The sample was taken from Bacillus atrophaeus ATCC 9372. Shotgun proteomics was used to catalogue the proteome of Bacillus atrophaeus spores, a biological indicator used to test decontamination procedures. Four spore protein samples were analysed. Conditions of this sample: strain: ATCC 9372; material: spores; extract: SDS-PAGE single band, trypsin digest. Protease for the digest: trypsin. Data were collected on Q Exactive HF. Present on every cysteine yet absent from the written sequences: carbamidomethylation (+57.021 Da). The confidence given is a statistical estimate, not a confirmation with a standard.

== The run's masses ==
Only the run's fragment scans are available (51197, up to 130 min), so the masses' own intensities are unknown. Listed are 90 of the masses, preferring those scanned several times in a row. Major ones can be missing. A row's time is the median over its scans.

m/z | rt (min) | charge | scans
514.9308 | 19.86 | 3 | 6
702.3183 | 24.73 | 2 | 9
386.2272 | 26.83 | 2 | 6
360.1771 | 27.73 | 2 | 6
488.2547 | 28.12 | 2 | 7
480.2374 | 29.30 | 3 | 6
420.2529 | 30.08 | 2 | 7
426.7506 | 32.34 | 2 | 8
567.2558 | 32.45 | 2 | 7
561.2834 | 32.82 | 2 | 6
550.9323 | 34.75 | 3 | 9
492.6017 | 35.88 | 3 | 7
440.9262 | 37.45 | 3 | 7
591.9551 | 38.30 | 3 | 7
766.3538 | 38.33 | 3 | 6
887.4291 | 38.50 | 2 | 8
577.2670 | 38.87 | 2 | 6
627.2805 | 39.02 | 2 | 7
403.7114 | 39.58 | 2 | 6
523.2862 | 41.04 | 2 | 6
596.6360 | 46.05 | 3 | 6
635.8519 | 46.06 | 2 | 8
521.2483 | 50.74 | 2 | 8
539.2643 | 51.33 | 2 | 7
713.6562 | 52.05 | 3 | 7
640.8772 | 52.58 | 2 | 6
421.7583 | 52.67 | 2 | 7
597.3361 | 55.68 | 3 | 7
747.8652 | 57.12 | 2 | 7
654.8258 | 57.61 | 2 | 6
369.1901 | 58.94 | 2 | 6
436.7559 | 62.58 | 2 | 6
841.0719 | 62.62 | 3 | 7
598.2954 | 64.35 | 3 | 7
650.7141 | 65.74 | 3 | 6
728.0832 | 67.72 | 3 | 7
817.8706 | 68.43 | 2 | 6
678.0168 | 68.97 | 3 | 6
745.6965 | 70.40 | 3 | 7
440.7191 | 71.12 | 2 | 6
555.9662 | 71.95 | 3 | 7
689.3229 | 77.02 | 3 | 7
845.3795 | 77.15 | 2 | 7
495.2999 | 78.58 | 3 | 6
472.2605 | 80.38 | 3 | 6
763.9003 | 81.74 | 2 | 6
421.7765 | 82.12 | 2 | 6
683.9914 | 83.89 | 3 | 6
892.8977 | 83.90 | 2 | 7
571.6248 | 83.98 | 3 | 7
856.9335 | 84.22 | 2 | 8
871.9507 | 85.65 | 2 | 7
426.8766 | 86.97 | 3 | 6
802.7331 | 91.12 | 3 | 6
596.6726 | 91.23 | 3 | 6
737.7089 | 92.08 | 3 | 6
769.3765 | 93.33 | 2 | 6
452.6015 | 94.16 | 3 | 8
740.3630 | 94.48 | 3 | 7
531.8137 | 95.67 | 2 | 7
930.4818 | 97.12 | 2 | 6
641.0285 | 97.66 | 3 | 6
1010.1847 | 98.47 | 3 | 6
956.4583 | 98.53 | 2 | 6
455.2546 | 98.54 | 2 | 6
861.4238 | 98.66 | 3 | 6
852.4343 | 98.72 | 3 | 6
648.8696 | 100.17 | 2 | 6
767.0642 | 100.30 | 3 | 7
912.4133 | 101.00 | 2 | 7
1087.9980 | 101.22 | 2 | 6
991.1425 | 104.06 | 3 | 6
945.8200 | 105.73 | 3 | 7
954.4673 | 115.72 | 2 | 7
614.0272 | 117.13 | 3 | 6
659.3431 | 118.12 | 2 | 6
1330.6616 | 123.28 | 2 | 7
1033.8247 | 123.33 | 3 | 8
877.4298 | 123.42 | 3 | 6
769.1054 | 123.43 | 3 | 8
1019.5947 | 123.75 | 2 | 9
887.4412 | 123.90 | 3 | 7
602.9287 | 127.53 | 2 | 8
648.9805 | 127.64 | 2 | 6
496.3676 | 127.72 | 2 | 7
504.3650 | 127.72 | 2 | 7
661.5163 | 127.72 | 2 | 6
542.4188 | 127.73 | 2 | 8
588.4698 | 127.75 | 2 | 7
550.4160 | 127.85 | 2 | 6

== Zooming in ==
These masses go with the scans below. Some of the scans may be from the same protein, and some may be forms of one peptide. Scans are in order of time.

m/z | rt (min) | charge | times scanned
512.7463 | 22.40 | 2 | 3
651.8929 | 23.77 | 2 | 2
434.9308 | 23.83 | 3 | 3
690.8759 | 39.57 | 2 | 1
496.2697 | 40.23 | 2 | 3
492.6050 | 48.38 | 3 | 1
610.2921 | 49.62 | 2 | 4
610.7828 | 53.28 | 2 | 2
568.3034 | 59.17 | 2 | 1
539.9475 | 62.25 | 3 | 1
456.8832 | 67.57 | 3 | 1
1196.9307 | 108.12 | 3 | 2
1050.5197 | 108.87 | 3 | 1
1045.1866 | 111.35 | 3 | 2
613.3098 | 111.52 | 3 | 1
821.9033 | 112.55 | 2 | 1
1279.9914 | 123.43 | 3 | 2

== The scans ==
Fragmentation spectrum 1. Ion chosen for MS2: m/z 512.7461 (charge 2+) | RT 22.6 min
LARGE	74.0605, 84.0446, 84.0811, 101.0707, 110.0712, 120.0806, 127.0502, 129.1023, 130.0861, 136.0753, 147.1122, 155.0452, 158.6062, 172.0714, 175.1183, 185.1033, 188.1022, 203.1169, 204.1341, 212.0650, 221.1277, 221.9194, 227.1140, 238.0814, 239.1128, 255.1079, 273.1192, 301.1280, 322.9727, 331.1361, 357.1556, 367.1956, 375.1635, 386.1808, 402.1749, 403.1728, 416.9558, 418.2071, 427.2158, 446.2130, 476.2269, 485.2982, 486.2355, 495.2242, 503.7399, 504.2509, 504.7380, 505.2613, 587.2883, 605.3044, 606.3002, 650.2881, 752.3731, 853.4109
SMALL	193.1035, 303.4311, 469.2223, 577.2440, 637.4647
Match: GNTFTHYGK - 99%
From: Spore cortex-lytic enzyme (BATR1942_09345, A0ABM5LYN7)
Peaks accounted for: [(74.0605, "imm. T"), (84.0811, "imm. K-NH3"), (110.0712, "imm. H"), (120.0806, "imm. F"), (129.1023, "y1-H2O"), (130.0861, "y1-NH3"), (136.0753, "imm. Y"), (147.1122, "y1"), (155.0452, "b2-NH3"), (172.0714, "b2"), (204.1341, "y2"), (239.1128, "int. TH"), (255.1079, "b3-H2O"), (273.1192, "b3"), (301.1280, "int. HY"), (367.1956, "y3"), (386.1808, "int. FTH"), (402.1749, "b4-H2O"), (418.2071, "y7-H2O^2"), (427.2158, "y7^2"), (503.7399, "prec-H2O^2"), (504.2509, "y4"), (587.2883, "y5-H2O"), (605.3044, "y5"), (752.3731, "y6"), (853.4109, "y7")]

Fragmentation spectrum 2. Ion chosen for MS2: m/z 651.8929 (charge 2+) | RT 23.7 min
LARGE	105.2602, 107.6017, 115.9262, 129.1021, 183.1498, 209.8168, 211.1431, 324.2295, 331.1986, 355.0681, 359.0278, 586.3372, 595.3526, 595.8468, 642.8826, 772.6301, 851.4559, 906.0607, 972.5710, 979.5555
Match: IPLKYQTKPSK - 99%
From: Spore cortex-lytic enzyme (BATR1942_09345, A0ABM5LYN7)
Peaks accounted for: [(129.1021, "y1-H2O"), (183.1498, "a2"), (211.1431, "b2"), (324.2295, "b3"), (331.1986, "y3"), (586.3372, "y10-H2O^2"), (595.3526, "y10^2"), (642.8826, "prec-H2O^2"), (851.4559, "y7"), (972.5710, "b8"), (979.5555, "y8")]

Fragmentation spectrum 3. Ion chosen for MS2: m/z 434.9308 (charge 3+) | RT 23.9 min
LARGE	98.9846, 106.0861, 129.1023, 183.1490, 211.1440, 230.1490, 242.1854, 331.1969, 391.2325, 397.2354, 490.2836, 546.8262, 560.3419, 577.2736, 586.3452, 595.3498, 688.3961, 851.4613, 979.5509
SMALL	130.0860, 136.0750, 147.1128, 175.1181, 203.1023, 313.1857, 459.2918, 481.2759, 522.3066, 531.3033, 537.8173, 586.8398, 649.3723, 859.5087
Same neutral mass as scan 2, in a different charge state and at about the same time. Shared peaks include scan 2's b2, y3, y7, y8 and y10^2.
Match: IPLKYQTKPSK - 99%
From: Spore cortex-lytic enzyme (BATR1942_09345, A0ABM5LYN7)
Peaks accounted for: [(129.1023, "y1-H2O"), (130.0860, "y1-NH3"), (136.0750, "imm. Y"), (147.1128, "y1"), (183.1490, "a2"), (211.1440, "b2"), (230.1490, "y4^2"), (242.1854, "int. LK"), (313.1857, "y3-H2O"), (331.1969, "y3"), (397.2354, "y10^3"), (459.2918, "y4"), (481.2759, "y8-H2O^2"), (490.2836, "y8^2"), (537.8173, "y9-H2O^2"), (546.8262, "y9^2"), (560.3419, "y5"), (586.3452, "y10-H2O^2"), (586.8398, "y10-NH3^2"), (595.3498, "y10^2"), (688.3961, "y6"), (851.4613, "y7"), (979.5509, "y8")]

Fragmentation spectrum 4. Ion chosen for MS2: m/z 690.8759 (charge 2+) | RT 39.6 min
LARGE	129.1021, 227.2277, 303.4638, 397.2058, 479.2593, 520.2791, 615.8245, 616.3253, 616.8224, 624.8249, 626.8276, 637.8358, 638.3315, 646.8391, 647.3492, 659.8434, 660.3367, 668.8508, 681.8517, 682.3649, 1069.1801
Match: YVEKWPRQFK - 50%
From: Glycosyltransferase (Complex carbohydrate synthase) (BATR1942_01250, A0ABN3Z746), if the peptide is right
Peaks accounted for: [(129.1021, "y1-H2O"), (520.2791, "b4"), (682.3649, "prec-NH3^2")]

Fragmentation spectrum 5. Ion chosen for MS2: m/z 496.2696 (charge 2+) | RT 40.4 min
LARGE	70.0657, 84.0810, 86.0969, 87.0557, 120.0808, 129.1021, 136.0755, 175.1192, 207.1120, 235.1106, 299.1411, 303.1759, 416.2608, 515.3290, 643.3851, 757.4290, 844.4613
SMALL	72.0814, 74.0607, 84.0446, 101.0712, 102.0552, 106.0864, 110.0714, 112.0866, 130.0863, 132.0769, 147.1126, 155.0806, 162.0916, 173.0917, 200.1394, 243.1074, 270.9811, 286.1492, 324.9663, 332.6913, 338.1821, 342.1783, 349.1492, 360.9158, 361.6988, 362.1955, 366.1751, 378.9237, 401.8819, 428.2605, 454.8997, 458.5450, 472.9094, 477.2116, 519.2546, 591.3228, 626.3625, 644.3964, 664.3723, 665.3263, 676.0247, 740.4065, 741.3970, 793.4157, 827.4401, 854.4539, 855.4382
Match: FSNQVIQR - 99%
From: Spore cortex-lytic enzyme (BATR1942_09345, A0ABM5LYN7)
Peaks accounted for: [(72.0814, "imm. V"), (84.0446, "imm. Q-NH3"), (86.0969, "imm. L/I"), (87.0557, "imm. N"), (101.0712, "imm. Q"), (112.0866, "imm. R-NH3"), (120.0808, "imm. F"), (175.1192, "y1"), (207.1120, "a2"), (235.1106, "b2"), (243.1074, "int. NQ"), (286.1492, "y2-NH3"), (303.1759, "y2"), (342.1783, "int. NQV"), (349.1492, "b3"), (416.2608, "y3"), (477.2116, "b4"), (515.3290, "y4"), (626.3625, "y5-NH3"), (643.3851, "y5"), (740.4065, "y6-NH3"), (757.4290, "y6"), (827.4401, "y7-NH3"), (844.4613, "y7")]

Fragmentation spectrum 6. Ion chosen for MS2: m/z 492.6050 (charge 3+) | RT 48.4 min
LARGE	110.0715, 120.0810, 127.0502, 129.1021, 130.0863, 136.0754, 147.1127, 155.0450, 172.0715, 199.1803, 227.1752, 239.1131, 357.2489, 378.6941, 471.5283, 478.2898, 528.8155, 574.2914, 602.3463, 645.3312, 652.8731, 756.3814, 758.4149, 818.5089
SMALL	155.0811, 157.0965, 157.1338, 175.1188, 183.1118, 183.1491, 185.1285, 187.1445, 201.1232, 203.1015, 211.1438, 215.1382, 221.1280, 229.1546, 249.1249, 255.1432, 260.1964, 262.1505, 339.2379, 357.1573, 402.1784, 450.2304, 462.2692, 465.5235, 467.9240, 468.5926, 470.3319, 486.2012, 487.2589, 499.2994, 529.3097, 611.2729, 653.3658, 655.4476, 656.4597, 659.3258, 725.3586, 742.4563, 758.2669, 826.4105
Relative to scan 1, the neutral mass is about 451.32 Da heavier. Shared peaks include scan 1's b2 and y1. Moved by the same mass, divided by the ion's charge: that scan's y2 to 655.4476 (y6 here), y3 to 818.5089 (y7 here), y7^2 to 652.8731 (y11^2 here).
Match: GNTFTHYGKIPLK - 99%
From: Spore cortex-lytic enzyme (BATR1942_09345, A0ABM5LYN7)
Peaks accounted for: [(110.0715, "imm. H"), (120.0810, "imm. F"), (129.1021, "y1-H2O"), (130.0863, "y1-NH3"), (136.0754, "imm. Y"), (147.1127, "y1"), (155.0450, "b2-NH3"), (172.0715, "b2"), (260.1964, "y2"), (339.2379, "y3-H2O"), (357.2489, "y3"), (402.1784, "b4-H2O"), (462.2692, "int. YGKI"), (470.3319, "y4"), (478.2898, "y8^2"), (528.8155, "y9^2"), (602.3463, "y10^2"), (652.8731, "y11^2"), (655.4476, "y6"), (818.5089, "y7")]

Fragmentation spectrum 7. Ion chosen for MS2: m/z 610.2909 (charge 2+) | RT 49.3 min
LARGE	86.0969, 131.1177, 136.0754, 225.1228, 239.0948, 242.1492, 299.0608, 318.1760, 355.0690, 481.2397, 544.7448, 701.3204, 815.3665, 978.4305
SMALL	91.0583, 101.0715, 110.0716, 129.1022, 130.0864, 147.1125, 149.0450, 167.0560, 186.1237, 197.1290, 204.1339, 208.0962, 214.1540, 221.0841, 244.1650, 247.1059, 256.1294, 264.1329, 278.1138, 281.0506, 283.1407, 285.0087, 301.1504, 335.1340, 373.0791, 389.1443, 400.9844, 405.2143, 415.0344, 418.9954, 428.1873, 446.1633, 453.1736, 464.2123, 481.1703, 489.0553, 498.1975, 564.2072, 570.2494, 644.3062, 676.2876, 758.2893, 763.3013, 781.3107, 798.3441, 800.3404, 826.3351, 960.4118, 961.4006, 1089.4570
Match: LQYNGYYNGK - 99%
From: Spore cortex-lytic enzyme (BATR1942_09345, A0ABM5LYN7)
Peaks accounted for: [(86.0969, "imm. L/I"), (101.0715, "imm. Q"), (129.1022, "y1-H2O"), (130.0864, "y1-NH3"), (136.0754, "imm. Y"), (147.1125, "y1"), (186.1237, "y2-H2O"), (204.1339, "y2"), (214.1540, "a2"), (225.1228, "b2-NH3"), (242.1492, "b2"), (278.1138, "int. YN"), (301.1504, "y3-NH3"), (318.1760, "y3"), (335.1340, "int. YNG"), (405.2143, "b3"), (464.2123, "y4-NH3"), (481.2397, "y4"), (498.1975, "int. YNGY"), (644.3062, "y5"), (701.3204, "y6"), (798.3441, "y7-NH3"), (815.3665, "y7"), (961.4006, "y8-NH3"), (978.4305, "y8"), (1089.4570, "y9-NH3")]

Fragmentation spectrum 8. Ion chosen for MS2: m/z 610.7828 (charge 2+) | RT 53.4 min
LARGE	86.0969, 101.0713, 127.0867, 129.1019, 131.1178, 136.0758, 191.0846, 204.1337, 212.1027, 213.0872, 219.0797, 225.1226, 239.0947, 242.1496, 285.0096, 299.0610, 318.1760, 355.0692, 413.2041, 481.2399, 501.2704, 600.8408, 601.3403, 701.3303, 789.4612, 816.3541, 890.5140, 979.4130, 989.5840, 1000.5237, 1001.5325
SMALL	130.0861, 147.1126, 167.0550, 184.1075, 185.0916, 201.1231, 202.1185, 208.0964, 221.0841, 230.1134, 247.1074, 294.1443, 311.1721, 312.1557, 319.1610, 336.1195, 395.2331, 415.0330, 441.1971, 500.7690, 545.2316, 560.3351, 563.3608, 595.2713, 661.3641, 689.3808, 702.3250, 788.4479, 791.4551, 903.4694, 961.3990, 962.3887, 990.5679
Compared with scan 7, the neutral mass is about 0.98 Da heavier. Shared peaks include scan 7's b2, y1, y2, y3, y4 and y6. Shifted by that mass: that scan's y7 to 816.3541, y8 to 979.4130.
Match: LQYN[+0.9840]GYYNGK - 99%
From: Spore cortex-lytic enzyme (BATR1942_09345, A0ABM5LYN7)
Peaks accounted for: [(86.0969, "imm. L/I"), (101.0713, "imm. Q"), (129.1019, "y1-H2O"), (130.0861, "y1-NH3"), (136.0758, "imm. Y"), (147.1126, "y1"), (204.1337, "y2"), (225.1226, "b2-NH3"), (242.1496, "b2"), (318.1760, "y3"), (336.1195, "int. YN[+0.9840]G"), (481.2399, "y4"), (701.3303, "y6"), (816.3541, "y7"), (962.3887, "y8-NH3"), (979.4130, "y8")]

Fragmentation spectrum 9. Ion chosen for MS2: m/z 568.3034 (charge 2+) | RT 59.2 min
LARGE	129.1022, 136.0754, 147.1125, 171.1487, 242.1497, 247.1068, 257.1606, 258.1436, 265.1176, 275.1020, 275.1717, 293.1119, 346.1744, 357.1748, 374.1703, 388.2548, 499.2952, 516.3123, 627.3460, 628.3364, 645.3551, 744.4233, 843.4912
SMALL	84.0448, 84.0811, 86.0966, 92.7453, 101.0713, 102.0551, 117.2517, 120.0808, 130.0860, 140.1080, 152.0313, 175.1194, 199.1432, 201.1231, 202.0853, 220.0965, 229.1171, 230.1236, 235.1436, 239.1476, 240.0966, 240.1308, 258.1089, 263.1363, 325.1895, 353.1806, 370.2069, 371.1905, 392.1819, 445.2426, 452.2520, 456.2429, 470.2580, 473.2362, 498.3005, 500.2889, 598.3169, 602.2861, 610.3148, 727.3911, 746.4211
Match: EYVVEQLQK - 99%
From: Spore cortex-lytic enzyme (BATR1942_09345, A0ABM5LYN7)
Peaks accounted for: [(84.0448, "imm. E-H2O"), (84.0811, "imm. K-NH3"), (86.0966, "imm. L/I"), (101.0713, "imm. Q"), (102.0551, "a1"), (129.1022, "y1-H2O"), (130.0860, "y1-NH3"), (136.0754, "imm. Y"), (147.1125, "y1"), (171.1487, "int. VV-CO"), (199.1432, "int. VV"), (201.1231, "int. VE-CO"), (229.1171, "int. VE"), (235.1436, "int. YV-CO"), (240.0966, "int. EQ-H2O"), (242.1497, "int. QL"), (257.1606, "y2-H2O"), (258.1089, "int. EQ"), (258.1436, "y2-NH3"), (263.1363, "int. YV"), (265.1176, "a2"), (275.1020, "b2-H2O"), (275.1717, "y2"), (293.1119, "b2"), (353.1806, "int. EQL-H2O"), (357.1748, "int. VEQ"), (370.2069, "int. QLQ"), (371.1905, "int. EQL"), (374.1703, "b3-H2O"), (388.2548, "y3"), (392.1819, "b3"), (456.2429, "int. VVEQ"), (470.2580, "int. VEQL"), (473.2362, "b4-H2O"), (498.3005, "y4-H2O"), (516.3123, "y4"), (602.2861, "b5-H2O"), (627.3460, "y5-H2O"), (645.3551, "y5"), (727.3911, "y6-NH3"), (744.4233, "y6"), (843.4912, "y7")]

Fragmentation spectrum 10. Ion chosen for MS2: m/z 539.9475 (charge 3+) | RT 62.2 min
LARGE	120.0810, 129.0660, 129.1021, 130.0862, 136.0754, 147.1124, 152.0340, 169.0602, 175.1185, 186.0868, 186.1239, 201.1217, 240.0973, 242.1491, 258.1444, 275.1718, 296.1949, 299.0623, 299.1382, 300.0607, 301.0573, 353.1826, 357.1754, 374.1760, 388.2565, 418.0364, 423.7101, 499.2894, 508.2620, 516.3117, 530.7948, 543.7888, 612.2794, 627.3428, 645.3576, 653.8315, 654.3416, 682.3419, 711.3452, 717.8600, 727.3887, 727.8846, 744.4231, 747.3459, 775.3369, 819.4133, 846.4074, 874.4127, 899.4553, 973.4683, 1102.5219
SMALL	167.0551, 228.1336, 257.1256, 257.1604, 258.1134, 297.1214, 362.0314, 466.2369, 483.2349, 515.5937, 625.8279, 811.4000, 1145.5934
Against scan 9, the neutral mass is about 482.23 Da heavier. Recurring here: that scan's y1, y2, y3, y4, y5 and y6. Moved by the same mass: scan 9's b2 to 775.3369 (b5 here), b3 to 874.4127 (b6 here).
Match: YYREYVVEQLQK - 99%
From: Spore cortex-lytic enzyme (BATR1942_09345, A0ABM5LYN7)
Peaks accounted for: [(129.1021, "y1-H2O"), (130.0862, "y1-NH3"), (136.0754, "imm. Y"), (147.1124, "y1"), (257.1604, "y2-H2O"), (258.1444, "y2-NH3"), (275.1718, "y2"), (299.1382, "a2"), (357.1754, "int. VEQ"), (388.2565, "y3"), (483.2349, "b3"), (499.2894, "y4-NH3"), (516.3117, "y4"), (612.2794, "b4"), (627.3428, "y5-H2O"), (645.3576, "y5"), (727.3887, "y6-NH3"), (727.8846, "y11^2"), (744.4231, "y6"), (747.3459, "a5"), (775.3369, "b5"), (874.4127, "b6"), (973.4683, "b7"), (1102.5219, "b8")]

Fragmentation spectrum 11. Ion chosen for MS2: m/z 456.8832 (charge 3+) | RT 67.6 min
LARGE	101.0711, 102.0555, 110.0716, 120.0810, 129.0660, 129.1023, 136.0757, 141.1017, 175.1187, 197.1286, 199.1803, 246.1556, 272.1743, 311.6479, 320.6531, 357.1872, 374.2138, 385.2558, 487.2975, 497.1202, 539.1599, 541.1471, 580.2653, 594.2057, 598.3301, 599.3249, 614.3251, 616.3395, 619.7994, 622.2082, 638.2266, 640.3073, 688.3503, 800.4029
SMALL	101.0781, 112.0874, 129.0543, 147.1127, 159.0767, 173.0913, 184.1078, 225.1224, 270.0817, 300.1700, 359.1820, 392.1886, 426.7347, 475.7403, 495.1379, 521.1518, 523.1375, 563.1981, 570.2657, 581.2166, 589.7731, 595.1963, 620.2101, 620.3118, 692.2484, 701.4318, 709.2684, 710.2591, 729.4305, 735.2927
Match: not identified

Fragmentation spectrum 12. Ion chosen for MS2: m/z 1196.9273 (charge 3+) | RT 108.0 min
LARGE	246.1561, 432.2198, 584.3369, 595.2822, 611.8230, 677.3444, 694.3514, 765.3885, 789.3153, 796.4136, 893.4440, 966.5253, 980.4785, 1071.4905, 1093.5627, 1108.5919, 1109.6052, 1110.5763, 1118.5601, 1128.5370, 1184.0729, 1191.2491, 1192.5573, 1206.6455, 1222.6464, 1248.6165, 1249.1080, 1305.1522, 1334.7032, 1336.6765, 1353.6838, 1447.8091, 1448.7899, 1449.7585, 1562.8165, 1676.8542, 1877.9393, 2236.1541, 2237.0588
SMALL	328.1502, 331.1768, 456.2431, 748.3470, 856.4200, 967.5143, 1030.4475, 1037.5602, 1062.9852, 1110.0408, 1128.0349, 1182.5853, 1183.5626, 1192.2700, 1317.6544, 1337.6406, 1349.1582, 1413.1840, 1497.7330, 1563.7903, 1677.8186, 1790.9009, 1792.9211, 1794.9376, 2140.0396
Match: TPEKKPDAVAANMPGGFSNNDIQLLSQAVYGEAR - 99%
From: Spore cortex-lytic enzyme (BATR1942_09345, A0ABM5LYN7)
Peaks accounted for: [(246.1561, "y2"), (328.1502, "b3"), (432.2198, "y4"), (456.2431, "b4"), (584.3369, "b5"), (595.2822, "y5"), (611.8230, "b12^2"), (677.3444, "b13^2"), (694.3514, "y6"), (765.3885, "y7"), (796.4136, "b7"), (856.4200, "b17^2"), (893.4440, "y8"), (966.5253, "b9"), (980.4785, "y9"), (1037.5602, "b10"), (1062.9852, "b21-NH3^2"), (1071.4905, "b21^2"), (1093.5627, "y10"), (1108.5919, "b11"), (1110.0408, "y21-NH3^2"), (1118.5601, "y21^2"), (1128.0349, "b22^2"), (1128.5370, "b22^2+i"), (1183.5626, "b23-NH3^2"), (1184.0729, "y22^2"), (1191.2491, "prec-NH3^3"), (1206.6455, "y11"), (1222.6464, "b12"), (1248.6165, "b24^2"), (1249.1080, "b24^2+i"), (1305.1522, "b25^2"), (1334.7032, "y12"), (1353.6838, "b13"), (1562.8165, "y14"), (1676.8542, "y15"), (1790.9009, "y16"), (1877.9393, "y17"), (2237.0588, "b22-H2O")]

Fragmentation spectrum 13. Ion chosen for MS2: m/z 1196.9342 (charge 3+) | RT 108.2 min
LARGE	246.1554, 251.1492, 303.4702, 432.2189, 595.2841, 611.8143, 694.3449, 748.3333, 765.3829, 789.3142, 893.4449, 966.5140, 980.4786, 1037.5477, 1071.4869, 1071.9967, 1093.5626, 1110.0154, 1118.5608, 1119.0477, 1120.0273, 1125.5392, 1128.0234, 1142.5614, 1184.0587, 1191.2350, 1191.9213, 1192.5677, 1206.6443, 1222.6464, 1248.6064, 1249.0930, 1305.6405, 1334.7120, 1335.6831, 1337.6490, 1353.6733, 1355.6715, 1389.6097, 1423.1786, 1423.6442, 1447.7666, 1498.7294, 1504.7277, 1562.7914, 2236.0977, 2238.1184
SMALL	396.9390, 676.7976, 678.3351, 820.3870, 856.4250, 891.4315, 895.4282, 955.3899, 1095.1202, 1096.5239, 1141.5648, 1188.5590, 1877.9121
Same precursor as scan 12 and at about the same time. Shared peaks include that scan's y9, y10, y11, y12, y14, y17, y21^2 and y22^2.
Match: TPEKKPDAVAANMPGGFSNNDIQLLSQAVYGEAR - 99%
From: Spore cortex-lytic enzyme (BATR1942_09345, A0ABM5LYN7)
Peaks accounted for: [(246.1554, "y2"), (432.2189, "y4"), (595.2841, "y5"), (611.8143, "b12^2"), (694.3449, "y6"), (765.3829, "y7"), (856.4250, "b17^2"), (891.4315, "b18-NH3^2"), (893.4449, "y8"), (966.5140, "b9"), (980.4786, "y9"), (1037.5477, "b10"), (1071.4869, "b21^2"), (1071.9967, "b21^2+i"), (1093.5626, "y10"), (1110.0154, "y21-NH3^2"), (1118.5608, "y21^2"), (1119.0477, "b22-H2O^2"), (1128.0234, "b22^2"), (1184.0587, "y22^2"), (1191.2350, "prec-NH3^3"), (1206.6443, "y11"), (1222.6464, "b12"), (1248.6064, "b24^2"), (1334.7120, "y12"), (1335.6831, "b13-H2O"), (1353.6733, "b13"), (1447.7666, "y13"), (1562.7914, "y14"), (1877.9121, "y17"), (2236.0977, "y21")]

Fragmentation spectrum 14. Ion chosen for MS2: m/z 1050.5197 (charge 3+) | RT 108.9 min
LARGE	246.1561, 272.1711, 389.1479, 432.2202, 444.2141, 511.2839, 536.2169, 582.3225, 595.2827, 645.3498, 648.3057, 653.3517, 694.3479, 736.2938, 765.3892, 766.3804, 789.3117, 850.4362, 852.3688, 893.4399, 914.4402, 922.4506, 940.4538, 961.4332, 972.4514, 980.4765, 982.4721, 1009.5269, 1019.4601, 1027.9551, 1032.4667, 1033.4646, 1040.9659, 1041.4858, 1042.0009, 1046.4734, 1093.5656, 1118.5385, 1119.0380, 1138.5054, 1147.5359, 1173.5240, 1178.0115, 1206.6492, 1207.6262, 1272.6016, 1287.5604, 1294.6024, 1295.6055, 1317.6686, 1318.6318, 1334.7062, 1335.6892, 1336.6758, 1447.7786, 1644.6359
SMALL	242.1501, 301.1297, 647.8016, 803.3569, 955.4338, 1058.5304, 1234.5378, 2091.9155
Compared with scan 12, the neutral mass is about 439.22 Da lighter. Shared peaks include that scan's y6, y7, y8, y9, y10, y11, y12 and y21^2. Shifted by that mass: scan 12's b13 to 914.4402 (b9 here).
Match: KPDAVAANM[+15.9949]PGGFSNNDIQLLSQAVYGEAR - 99%
From: Spore cortex-lytic enzyme (BATR1942_09345, A0ABM5LYN7)
Peaks accounted for: [(242.1501, "int. IQ"), (246.1561, "y2"), (432.2202, "y4"), (511.2839, "b5"), (582.3225, "b6"), (595.2827, "y5"), (653.3517, "b7"), (694.3479, "y6"), (765.3892, "y7"), (850.4362, "b9-CH4SO"), (893.4399, "y8"), (914.4402, "b9"), (972.4514, "b19^2"), (980.4765, "y9"), (1093.5656, "y10"), (1118.5385, "y21^2"), (1119.0380, "y21^2+i"), (1206.6492, "y11"), (1272.6016, "b13"), (1317.6686, "y12-NH3"), (1334.7062, "y12"), (1447.7786, "y13")]

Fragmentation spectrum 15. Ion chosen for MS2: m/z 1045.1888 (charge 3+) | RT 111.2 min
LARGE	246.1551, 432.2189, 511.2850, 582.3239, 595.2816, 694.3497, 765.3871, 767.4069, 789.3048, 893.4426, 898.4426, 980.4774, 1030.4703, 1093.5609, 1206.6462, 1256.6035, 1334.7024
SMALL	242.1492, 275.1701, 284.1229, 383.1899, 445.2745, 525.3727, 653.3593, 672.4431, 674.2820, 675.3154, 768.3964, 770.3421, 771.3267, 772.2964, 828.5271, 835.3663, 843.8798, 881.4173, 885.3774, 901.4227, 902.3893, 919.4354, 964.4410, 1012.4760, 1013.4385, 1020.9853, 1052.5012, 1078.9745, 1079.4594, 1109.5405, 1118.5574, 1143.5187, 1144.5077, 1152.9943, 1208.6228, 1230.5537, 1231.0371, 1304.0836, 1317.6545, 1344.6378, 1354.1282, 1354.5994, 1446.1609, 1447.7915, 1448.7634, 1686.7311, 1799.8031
Relative to scan 14, this peptide measures about 15.99 Da lighter. Recurring here: scan 14's y7, y8, y9, y10, y11, y12, y13 and y21^2. Shifted by that mass, divided by the ion's charge: scan 14's b9 to 898.4426, b13 to 1256.6035, b19^2 to 964.4410.
Match: KPDAVAANMPGGFSNNDIQLLSQAVYGEAR - 99%
From: Spore cortex-lytic enzyme (BATR1942_09345, A0ABM5LYN7)
Peaks accounted for: [(242.1492, "int. IQ"), (246.1551, "y2"), (284.1229, "int. PDA"), (383.1899, "int. PDAV"), (432.2189, "y4"), (511.2850, "b5"), (582.3239, "b6"), (595.2816, "y5"), (653.3593, "b7"), (694.3497, "y6"), (765.3871, "y7"), (767.4069, "b8"), (835.3663, "b17-NH3^2"), (843.8798, "b17^2"), (881.4173, "b9-NH3"), (893.4426, "y8"), (898.4426, "b9"), (964.4410, "b19^2"), (980.4774, "y9"), (1012.4760, "b20-NH3^2"), (1020.9853, "b20^2"), (1093.5609, "y10"), (1109.5405, "b12"), (1118.5574, "y21^2"), (1206.6462, "y11"), (1256.6035, "b13"), (1334.7024, "y12"), (1447.7915, "y13"), (1686.7311, "b17")]

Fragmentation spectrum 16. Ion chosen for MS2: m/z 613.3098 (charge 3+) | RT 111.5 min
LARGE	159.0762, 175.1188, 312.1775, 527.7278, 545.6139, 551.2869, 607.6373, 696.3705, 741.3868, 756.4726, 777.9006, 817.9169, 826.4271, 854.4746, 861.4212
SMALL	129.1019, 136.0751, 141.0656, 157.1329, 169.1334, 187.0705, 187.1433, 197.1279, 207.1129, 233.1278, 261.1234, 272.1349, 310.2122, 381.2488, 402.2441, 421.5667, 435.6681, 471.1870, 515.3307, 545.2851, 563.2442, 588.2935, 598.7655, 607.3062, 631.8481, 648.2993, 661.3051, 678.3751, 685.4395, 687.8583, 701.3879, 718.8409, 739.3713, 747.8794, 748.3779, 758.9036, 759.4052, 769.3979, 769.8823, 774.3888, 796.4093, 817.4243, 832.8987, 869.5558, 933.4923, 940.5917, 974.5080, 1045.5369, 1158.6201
Match: GEPYEGQVAIAAVILNR + a calcium ion in place of two protons (+37.947 Da) (site open) - 90%
From: Spore cortex-lytic enzyme (BATR1942_09345, A0ABM5LYN7)
Peaks accounted for: [(136.0751, "imm. Y"), (159.0762, "a2"), (175.1188, "y1"), (187.0705, "b2"), (272.1349, "y2-NH3"), (402.2441, "y3"), (515.3307, "y4"), (551.2869, "y15^3"), (607.3062, "prec-H2O^3"), (607.6373, "prec-NH3^3"), (685.4395, "y6"), (687.8583, "y13-NH3^2"), (696.3705, "y13^2"), (756.4726, "y7"), (777.9006, "y14^2"), (817.4243, "y15-H2O^2"), (817.9169, "y15-NH3^2"), (826.4271, "y15^2"), (869.5558, "y8"), (940.5917, "y9")]

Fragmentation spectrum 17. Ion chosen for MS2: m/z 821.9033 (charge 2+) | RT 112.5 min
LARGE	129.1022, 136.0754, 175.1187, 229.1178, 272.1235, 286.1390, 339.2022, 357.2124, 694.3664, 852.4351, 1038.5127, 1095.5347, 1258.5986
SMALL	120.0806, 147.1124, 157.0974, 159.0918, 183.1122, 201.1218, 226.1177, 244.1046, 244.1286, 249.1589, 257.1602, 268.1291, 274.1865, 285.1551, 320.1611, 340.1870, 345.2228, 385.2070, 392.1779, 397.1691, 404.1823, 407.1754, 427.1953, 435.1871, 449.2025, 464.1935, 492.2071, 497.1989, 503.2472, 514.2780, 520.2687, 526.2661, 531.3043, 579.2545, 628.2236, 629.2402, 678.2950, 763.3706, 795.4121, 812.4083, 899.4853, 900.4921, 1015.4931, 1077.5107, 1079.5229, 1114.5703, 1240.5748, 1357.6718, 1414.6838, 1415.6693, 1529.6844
Match: IDGVYGWGTYWAVR - 99%
From: Spore cortex-lytic enzyme (BATR1942_09345, A0ABM5LYN7)
Peaks accounted for: [(129.1022, "int. GV-CO"), (136.0754, "imm. Y"), (157.0974, "int. GV"), (159.0918, "imm. W"), (175.1187, "y1"), (201.1218, "a2"), (229.1178, "b2"), (257.1602, "y2-NH3"), (268.1291, "b3-H2O"), (272.1235, "int. DGV"), (274.1865, "y2"), (286.1390, "b3"), (320.1611, "int. GVY"), (345.2228, "y3"), (357.2124, "a4"), (385.2070, "b4"), (435.1871, "int. DGVY"), (464.1935, "int. YGWG"), (514.2780, "y4-NH3"), (531.3043, "y4"), (694.3664, "y5"), (795.4121, "y6"), (852.4351, "y7"), (1038.5127, "y8"), (1095.5347, "y9"), (1258.5986, "y10"), (1357.6718, "y11"), (1414.6838, "y12")]

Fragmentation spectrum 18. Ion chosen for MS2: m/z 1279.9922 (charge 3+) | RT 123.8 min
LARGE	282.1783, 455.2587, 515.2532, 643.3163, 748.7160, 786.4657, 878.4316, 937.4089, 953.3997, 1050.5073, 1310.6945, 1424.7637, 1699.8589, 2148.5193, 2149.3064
Match: INSPLFPNTVAGVIFEPLAFTAVADGQIYM[+15.9949]QPNER via the M+2 peak - 30% / INSPLFPNTVAGVIFEP[+15.9949]LAFTAVADGQIYMQPNER via the M+2 peak - 20%
Too few site-determining ions to place the modification firmly.
From: Spore cortex-lytic enzyme (BATR1942_09345, A0ABM5LYN7), if the peptide is right
Fragments explained for the first candidate: [(515.2532, "y4"), (643.3163, "y5"), (953.3997, "y7"), (1310.6945, "b13")]

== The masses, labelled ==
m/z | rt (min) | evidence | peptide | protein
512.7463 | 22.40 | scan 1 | GNTFTHYGK | Spore cortex-lytic enzyme (A0ABM5LYN7)
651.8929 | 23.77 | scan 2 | IPLKYQTKPSK | Spore cortex-lytic enzyme (A0ABM5LYN7)
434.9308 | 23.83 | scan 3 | IPLKYQTKPSK | Spore cortex-lytic enzyme (A0ABM5LYN7)
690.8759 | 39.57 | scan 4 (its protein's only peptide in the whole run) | YVEKWPRQFK (only a guess) | Glycosyltransferase (Complex carbohydrate synthase) (A0ABN3Z746), if the peptide is right (rests on one peptide)
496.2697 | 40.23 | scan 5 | FSNQVIQR | Spore cortex-lytic enzyme (A0ABM5LYN7)
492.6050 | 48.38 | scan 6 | GNTFTHYGKIPLK | Spore cortex-lytic enzyme (A0ABM5LYN7)
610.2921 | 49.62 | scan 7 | LQYNGYYNGK | Spore cortex-lytic enzyme (A0ABM5LYN7)
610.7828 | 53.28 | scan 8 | LQYN[+0.9840]GYYNGK | Spore cortex-lytic enzyme (A0ABM5LYN7)
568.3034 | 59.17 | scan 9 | EYVVEQLQK | Spore cortex-lytic enzyme (A0ABM5LYN7)
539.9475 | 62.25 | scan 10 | YYREYVVEQLQK | Spore cortex-lytic enzyme (A0ABM5LYN7)
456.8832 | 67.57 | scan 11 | no label | -
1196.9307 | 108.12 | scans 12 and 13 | TPEKKPDAVAANMPGGFSNNDIQLLSQAVYGEAR | Spore cortex-lytic enzyme (A0ABM5LYN7)
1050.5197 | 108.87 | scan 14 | KPDAVAANM[+15.9949]PGGFSNNDIQLLSQAVYGEAR | Spore cortex-lytic enzyme (A0ABM5LYN7)
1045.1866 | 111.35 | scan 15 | KPDAVAANMPGGFSNNDIQLLSQAVYGEAR | Spore cortex-lytic enzyme (A0ABM5LYN7)
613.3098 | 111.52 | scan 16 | GEPYEGQVAIAAVILNR and a calcium ion in place of two protons (+37.947 Da), position not fixed by the fragments | Spore cortex-lytic enzyme (A0ABM5LYN7)
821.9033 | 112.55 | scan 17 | IDGVYGWGTYWAVR | Spore cortex-lytic enzyme (A0ABM5LYN7)
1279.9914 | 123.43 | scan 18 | INSPLFPNTVAGVIFEPLAFTAVADGQIYM[+15.9949]QPNER via the M+2 peak (only a guess) | Spore cortex-lytic enzyme (A0ABM5LYN7), if the peptide is right

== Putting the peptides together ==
- Scans 1, 2, 3, 5, 6, 7, 8, 9, 10, 12, 13, 14, 15, 16 and 17: 11 peptides of Spore cortex-lytic enzyme (BATR1942_09345, A0ABM5LYN7). These scans cover residues 30-37, 51-74, 103-134 and 176-226 of its 309 residues. Scan 18 may belong here too.